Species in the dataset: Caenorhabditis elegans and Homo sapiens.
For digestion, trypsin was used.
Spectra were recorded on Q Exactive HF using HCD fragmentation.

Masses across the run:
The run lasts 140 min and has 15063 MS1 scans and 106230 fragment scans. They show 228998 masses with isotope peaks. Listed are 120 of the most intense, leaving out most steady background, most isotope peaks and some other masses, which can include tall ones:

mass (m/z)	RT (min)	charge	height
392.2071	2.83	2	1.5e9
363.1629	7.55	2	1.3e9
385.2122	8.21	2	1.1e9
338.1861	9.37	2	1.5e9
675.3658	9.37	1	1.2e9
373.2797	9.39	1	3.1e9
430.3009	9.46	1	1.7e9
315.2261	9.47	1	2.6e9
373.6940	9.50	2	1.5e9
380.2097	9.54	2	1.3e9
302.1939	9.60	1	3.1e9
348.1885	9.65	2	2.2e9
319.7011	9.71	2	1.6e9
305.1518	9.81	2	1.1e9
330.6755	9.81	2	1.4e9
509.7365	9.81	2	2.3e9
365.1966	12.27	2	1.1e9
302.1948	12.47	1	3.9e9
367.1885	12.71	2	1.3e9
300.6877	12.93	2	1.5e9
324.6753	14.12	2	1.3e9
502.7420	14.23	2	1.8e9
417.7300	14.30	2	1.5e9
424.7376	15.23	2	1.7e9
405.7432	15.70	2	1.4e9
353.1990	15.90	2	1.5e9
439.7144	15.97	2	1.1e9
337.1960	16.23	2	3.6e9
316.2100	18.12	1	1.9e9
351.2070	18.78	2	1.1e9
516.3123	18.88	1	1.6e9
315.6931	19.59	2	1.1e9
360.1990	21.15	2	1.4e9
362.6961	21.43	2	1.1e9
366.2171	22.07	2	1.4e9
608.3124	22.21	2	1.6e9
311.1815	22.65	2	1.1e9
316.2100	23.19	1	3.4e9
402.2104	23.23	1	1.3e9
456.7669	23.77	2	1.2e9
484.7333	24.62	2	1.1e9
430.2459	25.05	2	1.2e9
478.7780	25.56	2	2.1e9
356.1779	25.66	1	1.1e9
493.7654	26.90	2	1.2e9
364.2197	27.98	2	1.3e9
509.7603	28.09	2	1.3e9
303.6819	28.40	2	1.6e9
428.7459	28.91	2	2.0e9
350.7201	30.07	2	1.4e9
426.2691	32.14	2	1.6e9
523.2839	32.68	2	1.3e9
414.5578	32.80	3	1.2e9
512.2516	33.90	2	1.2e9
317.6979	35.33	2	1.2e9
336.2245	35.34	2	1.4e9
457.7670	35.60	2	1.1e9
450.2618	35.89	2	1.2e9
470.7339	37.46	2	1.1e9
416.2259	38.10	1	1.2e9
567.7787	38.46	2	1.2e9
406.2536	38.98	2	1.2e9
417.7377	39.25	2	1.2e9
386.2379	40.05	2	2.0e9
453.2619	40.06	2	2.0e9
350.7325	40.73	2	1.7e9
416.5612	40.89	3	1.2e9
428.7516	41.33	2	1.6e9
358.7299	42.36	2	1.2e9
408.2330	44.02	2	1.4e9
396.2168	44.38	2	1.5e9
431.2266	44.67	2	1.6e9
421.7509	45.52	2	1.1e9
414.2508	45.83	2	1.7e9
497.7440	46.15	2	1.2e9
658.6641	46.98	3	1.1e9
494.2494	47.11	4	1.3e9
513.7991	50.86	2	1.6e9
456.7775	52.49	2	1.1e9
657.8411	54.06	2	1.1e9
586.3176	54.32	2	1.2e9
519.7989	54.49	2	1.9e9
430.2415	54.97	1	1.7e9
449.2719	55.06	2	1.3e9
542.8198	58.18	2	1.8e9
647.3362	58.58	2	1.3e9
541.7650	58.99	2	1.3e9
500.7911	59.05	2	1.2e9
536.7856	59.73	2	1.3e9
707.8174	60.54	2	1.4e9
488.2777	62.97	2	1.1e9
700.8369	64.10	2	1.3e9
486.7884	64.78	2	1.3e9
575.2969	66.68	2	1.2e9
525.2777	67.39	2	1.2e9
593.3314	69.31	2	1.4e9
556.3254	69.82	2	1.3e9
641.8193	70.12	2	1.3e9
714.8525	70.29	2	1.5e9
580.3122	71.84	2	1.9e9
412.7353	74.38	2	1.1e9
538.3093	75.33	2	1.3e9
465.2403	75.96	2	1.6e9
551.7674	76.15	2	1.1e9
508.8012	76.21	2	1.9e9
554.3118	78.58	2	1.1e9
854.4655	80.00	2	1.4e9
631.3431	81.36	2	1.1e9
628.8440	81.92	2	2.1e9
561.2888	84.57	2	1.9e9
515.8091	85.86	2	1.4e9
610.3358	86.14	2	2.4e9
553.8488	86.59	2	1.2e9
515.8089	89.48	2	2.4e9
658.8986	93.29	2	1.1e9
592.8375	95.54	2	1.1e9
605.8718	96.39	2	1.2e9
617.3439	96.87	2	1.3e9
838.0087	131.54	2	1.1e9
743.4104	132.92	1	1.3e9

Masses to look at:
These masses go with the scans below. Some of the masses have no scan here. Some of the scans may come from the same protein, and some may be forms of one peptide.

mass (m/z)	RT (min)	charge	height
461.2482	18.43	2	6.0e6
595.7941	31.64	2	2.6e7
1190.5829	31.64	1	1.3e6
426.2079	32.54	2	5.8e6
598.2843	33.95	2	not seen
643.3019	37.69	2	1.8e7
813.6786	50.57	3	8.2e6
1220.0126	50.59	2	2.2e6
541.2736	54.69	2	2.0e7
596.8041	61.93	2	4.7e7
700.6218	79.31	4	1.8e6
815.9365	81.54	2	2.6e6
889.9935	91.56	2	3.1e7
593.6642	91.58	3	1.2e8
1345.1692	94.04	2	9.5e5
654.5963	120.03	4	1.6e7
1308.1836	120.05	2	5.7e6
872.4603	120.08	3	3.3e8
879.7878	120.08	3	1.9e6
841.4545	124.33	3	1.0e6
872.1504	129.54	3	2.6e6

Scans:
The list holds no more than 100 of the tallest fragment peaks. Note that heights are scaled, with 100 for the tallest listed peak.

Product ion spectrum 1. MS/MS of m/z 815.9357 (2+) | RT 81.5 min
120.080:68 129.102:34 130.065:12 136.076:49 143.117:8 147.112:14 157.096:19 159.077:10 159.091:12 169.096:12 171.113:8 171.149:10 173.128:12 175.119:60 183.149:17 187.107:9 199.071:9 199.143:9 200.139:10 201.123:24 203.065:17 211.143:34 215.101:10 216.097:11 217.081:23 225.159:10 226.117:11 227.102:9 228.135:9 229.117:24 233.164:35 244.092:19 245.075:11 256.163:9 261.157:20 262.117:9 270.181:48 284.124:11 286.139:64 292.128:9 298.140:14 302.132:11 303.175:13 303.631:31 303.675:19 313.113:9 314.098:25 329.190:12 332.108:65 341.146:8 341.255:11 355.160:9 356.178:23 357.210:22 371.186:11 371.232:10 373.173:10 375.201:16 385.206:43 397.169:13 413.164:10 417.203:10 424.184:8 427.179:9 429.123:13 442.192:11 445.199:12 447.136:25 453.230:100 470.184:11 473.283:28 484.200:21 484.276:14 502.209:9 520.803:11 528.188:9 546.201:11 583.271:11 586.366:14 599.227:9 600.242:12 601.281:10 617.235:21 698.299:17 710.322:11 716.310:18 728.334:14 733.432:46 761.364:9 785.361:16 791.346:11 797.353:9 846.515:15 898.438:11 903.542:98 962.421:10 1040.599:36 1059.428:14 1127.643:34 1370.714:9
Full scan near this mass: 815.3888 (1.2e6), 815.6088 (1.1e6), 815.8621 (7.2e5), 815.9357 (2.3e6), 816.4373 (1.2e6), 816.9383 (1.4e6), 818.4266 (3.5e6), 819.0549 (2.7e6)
Matched peaks: [(175.119, "y1"), (303.175, "y2"), (473.283, "y4"), (586.366, "y5"), (733.432, "y6"), (846.515, "y7"), (903.542, "y8"), (1040.599, "y9"), (520.803, "y9^2"), (1127.643, "y10"), (1370.714, "y12"), (261.157, "b2"), (375.201, "b3"), (728.334, "b6"), (785.361, "b7"), (898.438, "b8"), (710.322, "b6-H2O"), (233.164, "a2"), (120.080, "immonium F")]
Potential peptides:
  LFNESHGIFLGLQR (secure)
From: Nuclear pore complex protein Nup85 (NUP85, Q9BW27, Homo sapiens)

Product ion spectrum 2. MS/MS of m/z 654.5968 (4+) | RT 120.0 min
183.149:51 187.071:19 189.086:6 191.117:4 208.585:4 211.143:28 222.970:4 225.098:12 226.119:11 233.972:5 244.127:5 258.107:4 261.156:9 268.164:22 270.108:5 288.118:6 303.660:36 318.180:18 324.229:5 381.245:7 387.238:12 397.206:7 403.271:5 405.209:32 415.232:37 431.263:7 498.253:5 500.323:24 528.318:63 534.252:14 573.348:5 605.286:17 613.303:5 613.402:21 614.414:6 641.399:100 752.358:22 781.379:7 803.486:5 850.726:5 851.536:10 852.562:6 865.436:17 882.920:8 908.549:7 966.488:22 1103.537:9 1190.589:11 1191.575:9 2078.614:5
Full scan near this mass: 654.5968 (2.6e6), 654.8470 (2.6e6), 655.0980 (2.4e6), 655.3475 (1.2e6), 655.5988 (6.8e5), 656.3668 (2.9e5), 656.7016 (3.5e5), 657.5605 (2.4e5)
Matched peaks: [(261.156, "y2"), (318.180, "y3"), (405.209, "y4"), (534.252, "y5"), (605.286, "y6"), (752.358, "y7"), (865.436, "y8"), (966.488, "y9"), (1103.537, "y10"), (1190.589, "y11"), (882.920, "y17^2"), (211.143, "b2"), (324.229, "b3"), (381.245, "b4"), (528.318, "b5"), (641.399, "b6"), (851.536, "b8"), (908.549, "b9"), (244.127, "y2-NH3"), (781.379, "y15-NH3^2"), (183.149, "a2"), (500.323, "a5"), (613.402, "a6"), (187.071, "int GE"), (189.086, "int TS"), (225.098, "int SH"), (268.164, "int PIG"), (270.108, "int GET-H2O"), (288.118, "int GET"), (397.206, "int PLGE"), (415.232, "int PIGF"), (431.263, "int IGFI"), (498.253, "int PLGET")]
Potential peptides:
  IPIGFIPLGETSSLSHTLFAESGNK (secure)
From: Acylglycerol kinase, mitochondrial (AGK, Q53H12, Homo sapiens)

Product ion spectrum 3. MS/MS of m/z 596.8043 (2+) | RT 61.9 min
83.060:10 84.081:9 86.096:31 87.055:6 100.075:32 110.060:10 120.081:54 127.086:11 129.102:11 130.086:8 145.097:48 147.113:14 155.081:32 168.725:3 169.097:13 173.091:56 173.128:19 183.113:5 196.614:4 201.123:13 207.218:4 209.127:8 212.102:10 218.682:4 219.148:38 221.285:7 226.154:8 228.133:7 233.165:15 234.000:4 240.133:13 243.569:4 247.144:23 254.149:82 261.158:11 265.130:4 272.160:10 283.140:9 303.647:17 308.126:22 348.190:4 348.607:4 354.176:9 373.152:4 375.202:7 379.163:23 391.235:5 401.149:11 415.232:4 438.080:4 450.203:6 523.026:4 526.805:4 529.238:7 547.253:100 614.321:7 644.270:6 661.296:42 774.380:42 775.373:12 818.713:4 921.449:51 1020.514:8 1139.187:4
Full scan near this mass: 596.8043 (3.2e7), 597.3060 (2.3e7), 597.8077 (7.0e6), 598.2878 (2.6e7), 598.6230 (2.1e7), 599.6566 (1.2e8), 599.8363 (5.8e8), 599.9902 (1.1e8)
Matched peaks: none
Potential peptides: unassigned

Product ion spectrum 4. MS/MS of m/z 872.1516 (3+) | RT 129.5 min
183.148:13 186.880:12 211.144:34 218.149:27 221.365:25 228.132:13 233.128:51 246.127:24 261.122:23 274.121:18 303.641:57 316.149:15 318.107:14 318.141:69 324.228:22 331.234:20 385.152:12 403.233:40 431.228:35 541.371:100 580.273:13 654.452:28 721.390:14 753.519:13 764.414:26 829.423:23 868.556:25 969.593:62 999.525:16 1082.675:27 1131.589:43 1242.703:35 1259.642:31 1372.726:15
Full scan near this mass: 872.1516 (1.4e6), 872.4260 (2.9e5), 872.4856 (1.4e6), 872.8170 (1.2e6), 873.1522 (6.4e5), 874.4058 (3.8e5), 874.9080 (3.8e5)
Matched peaks: [(218.149, "y2"), (331.234, "y3"), (541.371, "y5"), (654.452, "y6"), (753.519, "y7"), (868.556, "y8"), (969.593, "y9"), (1082.675, "y10"), (1242.703, "y11"), (261.122, "b2"), (318.141, "b3"), (431.228, "b4"), (764.414, "b7"), (1131.589, "b12"), (1259.642, "b13"), (1372.726, "b14"), (233.128, "a2"), (403.233, "a4"), (183.148, "int LP-CO"), (211.144, "int LP"), (228.132, "int VQ"), (246.127, "int LC(cam)-CO"), (274.121, "int LC(cam)"), (316.149, "int TDV"), (324.228, "int LPI")]
Potential peptides:
  PYGLPVHGGPGVQLC(cam)ITDVLPILAK (secure)
From: Pseudouridylate synthase RPUSD4, mitochondrial (RPUSD4, Q96CM3, Homo sapiens)

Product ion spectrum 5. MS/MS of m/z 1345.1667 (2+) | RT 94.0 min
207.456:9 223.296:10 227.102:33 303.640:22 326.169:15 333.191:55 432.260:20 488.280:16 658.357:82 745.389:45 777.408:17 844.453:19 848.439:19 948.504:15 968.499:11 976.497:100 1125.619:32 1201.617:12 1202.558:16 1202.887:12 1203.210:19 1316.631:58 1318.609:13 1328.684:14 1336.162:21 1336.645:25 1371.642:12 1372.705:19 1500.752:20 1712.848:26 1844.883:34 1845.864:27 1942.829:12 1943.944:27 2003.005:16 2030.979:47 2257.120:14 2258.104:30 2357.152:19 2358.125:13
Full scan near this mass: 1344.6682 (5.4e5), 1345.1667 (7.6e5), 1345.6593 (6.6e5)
Matched peaks: [(333.191, "y2"), (432.260, "y3"), (658.357, "y5"), (745.389, "y6"), (844.453, "y7"), (1372.705, "y12"), (1712.848, "y15"), (777.408, "b6"), (848.439, "b7"), (976.497, "b8"), (1201.617, "b10"), (1316.631, "b11"), (1500.752, "b13"), (1844.883, "b16"), (1943.944, "b17"), (2030.979, "b18"), (2257.120, "b20"), (948.504, "a8"), (1336.162, "parent-NH3^2"), (227.102, "int PE"), (326.169, "int PEV")]
Potential peptides:
  RLASYWAQPQDALSQEVSPEVWK with an M+1 precursor (secure)
From: Acylglycerol kinase, mitochondrial (AGK, Q53H12, Homo sapiens)

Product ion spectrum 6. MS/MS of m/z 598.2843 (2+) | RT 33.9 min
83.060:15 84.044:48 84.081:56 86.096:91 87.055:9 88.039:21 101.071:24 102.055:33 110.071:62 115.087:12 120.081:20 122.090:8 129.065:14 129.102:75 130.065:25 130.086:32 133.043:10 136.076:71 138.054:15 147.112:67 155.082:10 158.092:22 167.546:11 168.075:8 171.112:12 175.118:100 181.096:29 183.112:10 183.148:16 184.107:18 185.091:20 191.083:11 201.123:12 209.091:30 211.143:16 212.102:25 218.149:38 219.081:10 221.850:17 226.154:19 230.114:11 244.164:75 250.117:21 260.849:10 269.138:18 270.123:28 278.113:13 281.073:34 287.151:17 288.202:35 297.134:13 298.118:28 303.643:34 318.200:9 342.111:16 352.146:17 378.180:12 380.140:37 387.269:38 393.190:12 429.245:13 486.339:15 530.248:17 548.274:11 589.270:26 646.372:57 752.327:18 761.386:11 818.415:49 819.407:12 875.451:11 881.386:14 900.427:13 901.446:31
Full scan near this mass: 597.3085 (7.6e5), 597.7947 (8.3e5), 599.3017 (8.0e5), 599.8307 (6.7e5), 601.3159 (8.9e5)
Matched peaks: [(175.118, "y1"), (288.202, "y2"), (387.269, "y3"), (486.339, "y4"), (646.372, "y5"), (761.386, "y6"), (818.415, "y7"), (230.114, "b2"), (158.092, "y1-NH3"), (212.102, "b2-H2O"), (101.071, "a1"), (589.270, "parent-NH3^2"), (84.044, "immonium Q-NH3"), (86.096, "immonium L/I"), (88.039, "immonium D"), (133.043, "immonium C(cam)")]
Potential peptides:
  QTM(ox)GDC(cam)VVLR with an M+1 precursor (secure)
From: Transmembrane protein 115 (TMEM115, Q12893, Homo sapiens)

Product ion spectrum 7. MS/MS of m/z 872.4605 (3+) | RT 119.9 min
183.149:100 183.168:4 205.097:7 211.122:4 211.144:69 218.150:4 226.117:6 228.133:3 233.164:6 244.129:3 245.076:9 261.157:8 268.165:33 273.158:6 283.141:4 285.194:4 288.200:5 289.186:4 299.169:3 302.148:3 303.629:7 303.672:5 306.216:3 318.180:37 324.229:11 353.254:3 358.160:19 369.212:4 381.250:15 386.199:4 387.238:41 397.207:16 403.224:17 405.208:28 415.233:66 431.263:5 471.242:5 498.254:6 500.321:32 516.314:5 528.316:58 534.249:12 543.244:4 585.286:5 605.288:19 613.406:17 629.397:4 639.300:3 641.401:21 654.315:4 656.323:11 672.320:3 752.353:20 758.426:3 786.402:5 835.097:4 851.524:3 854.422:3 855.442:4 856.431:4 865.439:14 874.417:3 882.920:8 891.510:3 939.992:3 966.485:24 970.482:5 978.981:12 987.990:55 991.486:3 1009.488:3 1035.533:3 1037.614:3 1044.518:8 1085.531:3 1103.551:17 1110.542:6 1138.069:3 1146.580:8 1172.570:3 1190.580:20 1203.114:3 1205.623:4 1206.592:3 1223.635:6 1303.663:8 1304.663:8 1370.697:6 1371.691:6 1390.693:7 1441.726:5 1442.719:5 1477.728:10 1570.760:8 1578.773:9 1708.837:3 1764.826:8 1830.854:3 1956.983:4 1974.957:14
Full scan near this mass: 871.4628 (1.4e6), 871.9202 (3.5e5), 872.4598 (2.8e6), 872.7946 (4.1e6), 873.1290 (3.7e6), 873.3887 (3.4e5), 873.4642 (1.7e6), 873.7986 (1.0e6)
The same neutral mass as scan 2, in a different charge state and at about the same time. Shared peaks include scan 2's y5, y6, y7, y8, y9, y10, y11 and y17^2.
Matched peaks: [(261.157, "y2"), (318.180, "y3"), (405.208, "y4"), (534.249, "y5"), (605.288, "y6"), (752.353, "y7"), (865.439, "y8"), (966.485, "y9"), (1103.551, "y10"), (1190.580, "y11"), (1303.663, "y12"), (1390.693, "y13"), (1477.728, "y14"), (1578.773, "y15"), (854.422, "y16^2"), (1764.826, "y17"), (882.920, "y17^2"), (1974.957, "y19"), (987.990, "y19^2"), (1044.518, "y20^2"), (1146.580, "y22^2"), (1203.114, "y23^2"), (211.144, "b2"), (324.229, "b3"), (381.250, "b4"), (528.316, "b5"), (641.401, "b6"), (851.524, "b8"), (1037.614, "b10"), (244.129, "y2-NH3"), (1085.531, "y10-H2O"), (1172.570, "y11-H2O"), (874.417, "y17-NH3^2"), (1956.983, "y19-H2O"), (978.981, "y19-H2O^2"), (1035.533, "y20-H2O^2"), (1138.069, "y22-NH3^2"), (306.216, "b3-H2O"), (183.149, "a2"), (353.254, "a4"), (500.321, "a5"), (613.406, "a6"), (205.097, "int GF"), (268.165, "int PIG"), (397.207, "int PLGE"), (415.233, "int PIGF"), (431.263, "int IGFI"), (498.254, "int PLGET"), (585.286, "int PLGETS"), (1304.663, "y12 iso1")]
Potential peptides:
  IPIGFIPLGETSSLSHTLFAESGNK (secure)
From: Acylglycerol kinase, mitochondrial (AGK, Q53H12, Homo sapiens)

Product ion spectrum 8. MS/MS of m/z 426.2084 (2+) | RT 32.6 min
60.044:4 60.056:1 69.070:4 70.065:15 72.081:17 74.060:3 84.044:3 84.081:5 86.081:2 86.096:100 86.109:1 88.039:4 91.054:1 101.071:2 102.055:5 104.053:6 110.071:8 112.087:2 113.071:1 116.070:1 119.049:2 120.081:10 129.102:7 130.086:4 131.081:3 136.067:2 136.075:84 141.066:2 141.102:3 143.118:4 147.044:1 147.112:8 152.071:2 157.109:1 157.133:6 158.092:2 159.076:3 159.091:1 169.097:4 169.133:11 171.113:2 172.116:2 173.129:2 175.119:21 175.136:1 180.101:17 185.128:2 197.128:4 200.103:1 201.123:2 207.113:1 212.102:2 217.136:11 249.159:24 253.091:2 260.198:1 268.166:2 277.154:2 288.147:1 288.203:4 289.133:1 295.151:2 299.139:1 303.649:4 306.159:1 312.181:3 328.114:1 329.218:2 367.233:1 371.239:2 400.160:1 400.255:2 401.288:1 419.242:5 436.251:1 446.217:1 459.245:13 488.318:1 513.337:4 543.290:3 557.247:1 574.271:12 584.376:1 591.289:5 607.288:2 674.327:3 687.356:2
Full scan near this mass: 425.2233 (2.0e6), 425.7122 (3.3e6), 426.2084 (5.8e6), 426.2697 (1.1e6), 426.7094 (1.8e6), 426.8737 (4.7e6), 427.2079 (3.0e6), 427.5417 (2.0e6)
Matched peaks: [(175.119, "y1"), (306.159, "y2"), (419.242, "y3"), (591.289, "y5"), (157.109, "y1-H2O"), (158.092, "y1-NH3"), (288.147, "y2-H2O"), (289.133, "y2-NH3"), (574.271, "y5-NH3"), (674.327, "y6-CH4SO"), (197.128, "b2-CH4SO"), (86.096, "immonium L/I"), (88.039, "immonium D"), (104.053, "immonium M"), (112.087, "immonium R-NH3")]
Potential peptides:
  IM(ox)GDLMR (probable)
From: Nuclear pore complex protein Nup85 (NUP85, Q9BW27, Homo sapiens)

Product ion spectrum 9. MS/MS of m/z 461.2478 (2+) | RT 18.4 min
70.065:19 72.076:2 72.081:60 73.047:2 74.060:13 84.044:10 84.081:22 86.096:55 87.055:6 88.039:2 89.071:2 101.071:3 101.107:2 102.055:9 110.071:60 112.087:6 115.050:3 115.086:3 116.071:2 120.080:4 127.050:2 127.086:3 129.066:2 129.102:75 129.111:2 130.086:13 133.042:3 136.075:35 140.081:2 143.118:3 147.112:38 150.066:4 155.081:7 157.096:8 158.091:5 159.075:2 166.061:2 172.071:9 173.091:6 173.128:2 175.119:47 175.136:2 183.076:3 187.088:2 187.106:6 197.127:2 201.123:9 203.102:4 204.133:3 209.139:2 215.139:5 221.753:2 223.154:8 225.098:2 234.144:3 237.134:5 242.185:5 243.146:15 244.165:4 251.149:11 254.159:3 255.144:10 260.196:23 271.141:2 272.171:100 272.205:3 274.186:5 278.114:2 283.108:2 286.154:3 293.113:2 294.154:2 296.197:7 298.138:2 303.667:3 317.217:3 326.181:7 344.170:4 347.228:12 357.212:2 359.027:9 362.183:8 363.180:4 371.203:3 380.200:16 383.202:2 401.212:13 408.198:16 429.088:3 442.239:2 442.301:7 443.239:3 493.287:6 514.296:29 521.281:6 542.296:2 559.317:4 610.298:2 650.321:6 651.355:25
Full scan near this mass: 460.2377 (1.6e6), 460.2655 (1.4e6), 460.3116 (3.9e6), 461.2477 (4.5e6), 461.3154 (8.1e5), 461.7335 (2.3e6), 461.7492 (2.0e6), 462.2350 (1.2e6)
Matched peaks: [(175.119, "y1"), (272.171, "y2"), (401.212, "y3"), (514.296, "y4"), (651.355, "y5"), (326.181, "y5^2"), (115.050, "b2"), (172.071, "b3"), (271.141, "b4"), (408.198, "b5"), (521.281, "b6"), (650.321, "b7"), (158.091, "y1-NH3"), (254.159, "y2-H2O"), (255.144, "y2-NH3"), (383.202, "y3-H2O"), (87.055, "a2"), (243.146, "a4"), (380.200, "a5"), (493.287, "a6"), (129.102, "int GV-CO"), (157.096, "int GV"), (209.139, "int VH-CO"), (223.154, "int HI-CO"), (237.134, "int VH"), (251.149, "int HI"), (294.154, "int GVH"), (70.065, "immonium P"), (72.081, "immonium V"), (84.044, "immonium E-H2O"), (86.096, "immonium L/I"), (102.055, "immonium E"), (110.071, "immonium H"), (112.087, "immonium R-NH3")]
Potential peptides:
  GGGVHIEPR (secure)
From: NADH dehydrogenase [ubiquinone] 1 beta subcomplex subunit 2, mitochondrial (NDUFB2, O95178, Homo sapiens)

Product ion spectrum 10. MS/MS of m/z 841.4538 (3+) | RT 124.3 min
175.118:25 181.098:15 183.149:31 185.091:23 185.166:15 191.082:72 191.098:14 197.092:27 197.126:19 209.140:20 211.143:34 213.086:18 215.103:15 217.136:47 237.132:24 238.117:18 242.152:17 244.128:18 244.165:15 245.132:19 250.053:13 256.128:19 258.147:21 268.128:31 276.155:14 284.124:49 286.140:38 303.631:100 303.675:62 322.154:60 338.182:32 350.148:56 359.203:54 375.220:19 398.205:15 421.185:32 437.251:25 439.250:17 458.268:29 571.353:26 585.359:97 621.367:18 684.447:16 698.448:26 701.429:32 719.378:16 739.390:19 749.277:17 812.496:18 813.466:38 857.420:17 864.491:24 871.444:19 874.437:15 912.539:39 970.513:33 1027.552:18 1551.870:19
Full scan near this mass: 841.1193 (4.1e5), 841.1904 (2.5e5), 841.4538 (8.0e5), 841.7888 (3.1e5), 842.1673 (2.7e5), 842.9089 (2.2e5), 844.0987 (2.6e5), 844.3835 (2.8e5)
Matched peaks: [(276.155, "y2"), (375.220, "y3"), (585.359, "y5"), (698.448, "y6"), (813.466, "y7"), (912.539, "y8"), (350.148, "b2"), (421.185, "b3"), (871.444, "b7"), (970.513, "b8"), (258.147, "y2-H2O"), (719.378, "y14-NH3^2"), (322.154, "a2"), (238.117, "int PSA-H2O"), (256.128, "int PSA"), (338.182, "int TVH"), (437.251, "int TVHV"), (439.250, "int DIPI")]
Potential peptides:
  YWAITVHVPMPSAGVVDIPIVEK with an M+1 precursor (probable)
From: Pseudouridylate synthase RPUSD4, mitochondrial (RPUSD4, Q96CM3, Homo sapiens)

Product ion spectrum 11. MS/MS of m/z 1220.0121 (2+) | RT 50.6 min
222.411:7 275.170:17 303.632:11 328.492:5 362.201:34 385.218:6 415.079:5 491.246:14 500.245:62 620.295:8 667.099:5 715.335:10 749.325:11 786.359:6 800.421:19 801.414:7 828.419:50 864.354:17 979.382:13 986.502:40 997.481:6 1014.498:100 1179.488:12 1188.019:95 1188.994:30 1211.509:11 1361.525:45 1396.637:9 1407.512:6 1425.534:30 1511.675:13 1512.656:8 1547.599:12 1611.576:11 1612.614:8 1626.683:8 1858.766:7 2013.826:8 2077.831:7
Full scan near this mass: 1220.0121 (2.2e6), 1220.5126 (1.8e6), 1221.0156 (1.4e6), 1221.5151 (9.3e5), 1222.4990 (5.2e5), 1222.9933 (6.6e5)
Matched peaks: [(275.170, "y3"), (362.201, "y4"), (491.246, "y5"), (749.325, "y7"), (864.354, "y8"), (979.382, "y9"), (1425.534, "y13"), (385.218, "b3"), (500.245, "b4"), (715.335, "b6"), (828.419, "b7"), (1014.498, "b8"), (2077.831, "b17"), (1361.525, "y13-CH4SO"), (1407.512, "y13-H2O"), (1396.637, "b12-CH4SO"), (1511.675, "b13-CH4SO"), (2013.826, "b17-CH4SO"), (800.421, "a7"), (986.502, "a8"), (1188.019, "parent-CH4SO^2"), (1211.509, "parent-NH3^2")]
Potential peptides:
  RVEDQSIWPSM(ox)DDDEEESGAK (secure)
From: Transmembrane protein 115 (TMEM115, Q12893, Homo sapiens)

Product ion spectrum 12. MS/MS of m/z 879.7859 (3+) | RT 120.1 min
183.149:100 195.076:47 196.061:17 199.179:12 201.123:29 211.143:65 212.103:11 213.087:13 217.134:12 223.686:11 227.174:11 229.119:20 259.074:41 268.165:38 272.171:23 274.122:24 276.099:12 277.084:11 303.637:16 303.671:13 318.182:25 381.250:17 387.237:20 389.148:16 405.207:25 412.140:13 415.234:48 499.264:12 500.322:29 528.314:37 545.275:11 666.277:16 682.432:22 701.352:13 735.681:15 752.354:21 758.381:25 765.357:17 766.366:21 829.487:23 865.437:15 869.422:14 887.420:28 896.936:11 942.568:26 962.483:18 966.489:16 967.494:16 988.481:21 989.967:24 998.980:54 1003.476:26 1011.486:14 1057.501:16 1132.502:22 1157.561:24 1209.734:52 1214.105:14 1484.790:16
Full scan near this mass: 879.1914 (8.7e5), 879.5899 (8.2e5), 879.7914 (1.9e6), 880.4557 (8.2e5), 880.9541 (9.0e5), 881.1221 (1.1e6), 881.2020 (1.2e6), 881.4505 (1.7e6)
Matched peaks: [(405.207, "y4"), (752.354, "y7"), (865.437, "y8"), (966.489, "y9"), (998.980, "y19^2"), (1157.561, "y22^2"), (1214.105, "y23^2"), (211.143, "b2"), (381.250, "b4"), (528.314, "b5"), (989.967, "y19-H2O^2"), (183.149, "a2"), (500.322, "a5"), (268.165, "int PIG"), (318.182, "int IGF"), (415.234, "int PIGF"), (499.264, "int HTLF"), (967.494, "y9 iso1")]
Potential peptides:
  IPIGFIPLGETSSLSHTLFAESGNK with a sodium ion in place of a proton (+21.982 Da); the site is not settled (uncertain)
From: Acylglycerol kinase, mitochondrial (AGK, Q53H12, Homo sapiens), if the peptide is right

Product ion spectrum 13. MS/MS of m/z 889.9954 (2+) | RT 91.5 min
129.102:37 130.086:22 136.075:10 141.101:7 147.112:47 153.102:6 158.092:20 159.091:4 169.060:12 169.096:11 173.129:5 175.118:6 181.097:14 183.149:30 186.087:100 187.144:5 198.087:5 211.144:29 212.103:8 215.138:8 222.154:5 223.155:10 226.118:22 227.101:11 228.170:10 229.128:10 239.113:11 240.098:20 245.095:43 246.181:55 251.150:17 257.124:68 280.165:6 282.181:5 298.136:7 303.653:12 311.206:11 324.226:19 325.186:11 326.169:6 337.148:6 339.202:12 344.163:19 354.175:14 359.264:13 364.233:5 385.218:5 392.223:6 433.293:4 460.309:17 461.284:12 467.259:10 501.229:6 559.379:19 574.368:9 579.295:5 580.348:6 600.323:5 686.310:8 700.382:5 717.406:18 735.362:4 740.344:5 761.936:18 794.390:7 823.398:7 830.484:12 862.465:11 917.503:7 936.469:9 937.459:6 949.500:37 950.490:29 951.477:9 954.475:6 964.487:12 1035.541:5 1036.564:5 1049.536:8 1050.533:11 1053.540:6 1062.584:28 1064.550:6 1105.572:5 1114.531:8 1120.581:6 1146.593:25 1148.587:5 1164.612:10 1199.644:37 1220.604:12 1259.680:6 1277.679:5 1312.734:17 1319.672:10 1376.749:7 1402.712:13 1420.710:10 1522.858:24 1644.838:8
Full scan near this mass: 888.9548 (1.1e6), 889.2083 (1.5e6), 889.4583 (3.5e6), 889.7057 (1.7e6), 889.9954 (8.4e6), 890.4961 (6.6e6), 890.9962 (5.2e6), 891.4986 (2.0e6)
Matched peaks: [(147.112, "y1"), (246.181, "y2"), (359.264, "y3"), (460.309, "y4"), (559.379, "y5"), (862.465, "y8"), (949.500, "y9"), (1062.584, "y10"), (1199.644, "y11"), (600.323, "y11^2"), (1312.734, "y12"), (1522.858, "y14"), (761.936, "y14^2"), (186.087, "b2"), (257.124, "b3"), (354.175, "b4"), (467.259, "b5"), (580.348, "b6"), (717.406, "b7"), (830.484, "b8"), (1105.572, "b11"), (1220.604, "b12"), (1319.672, "b13"), (1420.710, "b14"), (129.102, "y1-H2O"), (130.086, "y1-NH3"), (228.170, "y2-H2O"), (169.060, "b2-NH3"), (239.113, "b3-H2O"), (240.098, "b3-NH3"), (337.148, "b4-NH3"), (700.382, "b7-NH3"), (1402.712, "b14-H2O"), (158.092, "a2"), (229.128, "a3"), (141.101, "int AP-CO"), (169.096, "int AP"), (183.149, "int PI-CO"), (187.144, "int TI-CO"), (211.144, "int PI"), (215.138, "int TI"), (223.155, "int LH-CO"), (251.150, "int LH"), (282.181, "int API"), (324.226, "int PIL"), (364.233, "int ILH"), (461.284, "int PILH"), (574.368, "int PILHL")]
Potential peptides:
  NAAPILHLSGMDVTIVK (secure)
From: Acylglycerol kinase, mitochondrial (AGK, Q53H12, Homo sapiens)

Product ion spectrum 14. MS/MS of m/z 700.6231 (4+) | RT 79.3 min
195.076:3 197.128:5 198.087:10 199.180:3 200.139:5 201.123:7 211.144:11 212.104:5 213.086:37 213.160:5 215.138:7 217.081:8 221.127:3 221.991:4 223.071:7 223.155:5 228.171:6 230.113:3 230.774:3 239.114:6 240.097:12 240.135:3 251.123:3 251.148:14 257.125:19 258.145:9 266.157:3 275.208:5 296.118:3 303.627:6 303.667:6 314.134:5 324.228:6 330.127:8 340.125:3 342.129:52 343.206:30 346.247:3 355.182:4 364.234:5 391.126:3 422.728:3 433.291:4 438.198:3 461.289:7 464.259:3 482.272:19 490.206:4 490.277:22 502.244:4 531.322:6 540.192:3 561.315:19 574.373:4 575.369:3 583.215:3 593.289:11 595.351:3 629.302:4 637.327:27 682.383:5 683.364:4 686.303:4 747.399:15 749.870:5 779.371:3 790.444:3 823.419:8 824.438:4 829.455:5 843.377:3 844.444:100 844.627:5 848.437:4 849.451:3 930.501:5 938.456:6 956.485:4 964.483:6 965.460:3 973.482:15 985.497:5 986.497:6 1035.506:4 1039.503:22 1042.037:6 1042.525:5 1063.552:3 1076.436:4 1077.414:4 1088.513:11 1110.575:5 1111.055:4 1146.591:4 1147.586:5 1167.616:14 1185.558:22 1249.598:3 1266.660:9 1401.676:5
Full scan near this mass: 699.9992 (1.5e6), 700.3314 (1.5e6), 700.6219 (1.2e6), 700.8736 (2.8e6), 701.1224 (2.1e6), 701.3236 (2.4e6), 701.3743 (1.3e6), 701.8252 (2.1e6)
Compared with scan 13, the neutral mass is about 1020.49 Da heavier. The peaks in common include that scan's b3. Moved by the same mass, divided by the ion's charge: scan 13's y1 to 1167.616 (y10 here), y2 to 1266.660 (y11 here), y11^2 to 1110.575 (y20^2 here).
Matched peaks: [(275.208, "y2"), (346.247, "y3"), (531.322, "y5"), (823.419, "y7"), (938.456, "y8"), (1039.503, "y9"), (1167.616, "y10"), (1266.660, "y11"), (790.444, "y14^2"), (985.497, "y18^2"), (1042.037, "y19^2"), (1110.575, "y20^2"), (257.125, "b3"), (239.114, "b3-H2O"), (240.097, "b3-NH3")]
Potential peptides:
  NAAPILHLSGMDVTIVKTDYEGQAKK (probable)
From: Acylglycerol kinase, mitochondrial (AGK, Q53H12, Homo sapiens)
Probable second peptide in the scan: DTPDEPWAFPAR [z=2] - b2 217.081, b3 314.134, y3 343.206, y4 490.277, y5 561.315, y7 844.444, y8 973.482, y9 1088.513

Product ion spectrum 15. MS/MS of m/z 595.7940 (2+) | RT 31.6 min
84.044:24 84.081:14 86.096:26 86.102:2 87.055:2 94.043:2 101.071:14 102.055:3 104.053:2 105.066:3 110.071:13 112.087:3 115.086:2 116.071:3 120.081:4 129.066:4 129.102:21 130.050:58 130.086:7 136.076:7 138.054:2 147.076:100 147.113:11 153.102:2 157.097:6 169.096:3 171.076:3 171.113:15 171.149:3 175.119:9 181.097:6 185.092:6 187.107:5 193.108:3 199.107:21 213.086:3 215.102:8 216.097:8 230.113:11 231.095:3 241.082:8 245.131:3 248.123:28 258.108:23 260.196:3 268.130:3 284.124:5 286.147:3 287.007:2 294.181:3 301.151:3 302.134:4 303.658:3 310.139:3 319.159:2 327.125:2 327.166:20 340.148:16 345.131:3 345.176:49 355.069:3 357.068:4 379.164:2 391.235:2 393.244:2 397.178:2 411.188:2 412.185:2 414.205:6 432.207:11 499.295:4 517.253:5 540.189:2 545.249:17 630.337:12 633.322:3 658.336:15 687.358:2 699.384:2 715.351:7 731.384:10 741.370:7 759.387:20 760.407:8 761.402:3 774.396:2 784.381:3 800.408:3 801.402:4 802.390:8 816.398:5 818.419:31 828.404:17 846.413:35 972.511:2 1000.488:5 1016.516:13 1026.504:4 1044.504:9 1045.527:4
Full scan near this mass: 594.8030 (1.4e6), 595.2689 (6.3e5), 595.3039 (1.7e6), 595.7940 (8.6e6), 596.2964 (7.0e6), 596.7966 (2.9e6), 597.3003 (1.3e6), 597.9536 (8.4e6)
Matched peaks: [(147.076, "y1"), (248.123, "y2"), (345.176, "y3"), (432.207, "y4"), (286.147, "b2"), (414.205, "b3"), (545.249, "b4"), (658.336, "b5"), (759.387, "b6"), (846.413, "b7"), (1044.504, "b9"), (129.066, "y1-H2O"), (130.050, "y1-NH3"), (230.113, "y2-H2O"), (231.095, "y2-NH3"), (327.166, "y3-H2O"), (397.178, "b3-NH3"), (741.370, "b6-H2O"), (828.404, "b7-H2O"), (1026.504, "b9-H2O"), (517.253, "a4"), (630.337, "a5"), (731.384, "a6"), (818.419, "a7"), (1016.516, "a9"), (157.097, "int SP-CO"), (171.113, "int PT-CO"), (181.097, "int PT-H2O"), (185.092, "int SP"), (199.107, "int PT"), (245.131, "int ML"), (258.108, "int EQ"), (84.044, "immonium E-H2O"), (86.096, "immonium L/I"), (101.071, "immonium Q"), (102.055, "immonium E"), (104.053, "immonium M"), (112.087, "immonium R-NH3")]
Potential peptides:
  REQMLTSPTQ (secure)
From: Acylglycerol kinase, mitochondrial (AGK, Q53H12, Homo sapiens)

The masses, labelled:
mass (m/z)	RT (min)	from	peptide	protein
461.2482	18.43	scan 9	GGGVHIEPR	NDUFB2
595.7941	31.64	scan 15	REQMLTSPTQ	AGK
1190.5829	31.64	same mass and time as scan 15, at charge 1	REQMLTSPTQ	AGK
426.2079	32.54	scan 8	IM(ox)GDLMR	NUP85
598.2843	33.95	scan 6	QTM(ox)GDC(cam)VVLR with an M+1 precursor	TMEM115
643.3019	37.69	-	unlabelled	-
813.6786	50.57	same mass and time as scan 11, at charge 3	RVEDQSIWPSM(ox)DDDEEESGAK	TMEM115
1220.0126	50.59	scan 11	RVEDQSIWPSM(ox)DDDEEESGAK	TMEM115
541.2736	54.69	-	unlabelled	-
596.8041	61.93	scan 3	unlabelled	-
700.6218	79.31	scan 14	NAAPILHLSGMDVTIVKTDYEGQAKK	AGK
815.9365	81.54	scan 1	LFNESHGIFLGLQR	NUP85
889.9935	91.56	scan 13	NAAPILHLSGMDVTIVK	AGK
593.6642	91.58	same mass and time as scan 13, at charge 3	NAAPILHLSGMDVTIVK	AGK
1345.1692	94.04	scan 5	RLASYWAQPQDALSQEVSPEVWK with an M+1 precursor	AGK
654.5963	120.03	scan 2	IPIGFIPLGETSSLSHTLFAESGNK	AGK
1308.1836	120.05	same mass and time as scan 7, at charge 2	IPIGFIPLGETSSLSHTLFAESGNK	AGK
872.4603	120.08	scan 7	IPIGFIPLGETSSLSHTLFAESGNK	AGK
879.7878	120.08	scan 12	IPIGFIPLGETSSLSHTLFAESGNK, carrying a sodium ion in place of a proton (+21.982 Da) at an undetermined site (only a guess)	AGK, if the peptide is right
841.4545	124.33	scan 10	YWAITVHVPMPSAGVVDIPIVEK with an M+1 precursor	RPUSD4
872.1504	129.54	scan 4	PYGLPVHGGPGVQLC(cam)ITDVLPILAK	RPUSD4

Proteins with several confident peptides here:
- Scans 1 and 8: 2 peptides of Nuclear pore complex protein Nup85 (NUP85, Q9BW27, Homo sapiens). These scans cover residues 71-84 and 232-238 of its 656 residues.
- Scans 2, 5, 7, 13, 14 and 15: 5 peptides of Acylglycerol kinase, mitochondrial (AGK, Q53H12, Homo sapiens). These scans cover residues 83-108, 147-171, 282-304 and 413-422 of its 422 residues. Scan 12 may belong here too.
- Scans 4 and 10: 2 peptides of Pseudouridylate synthase RPUSD4, mitochondrial (RPUSD4, Q96CM3, Homo sapiens). These scans cover residues 112-136 and 185-207 of its 377 residues.
- Scans 6 and 11: 2 peptides of Transmembrane protein 115 (TMEM115, Q12893, Homo sapiens). These scans cover residues 151-160 and 297-317 of its 351 residues.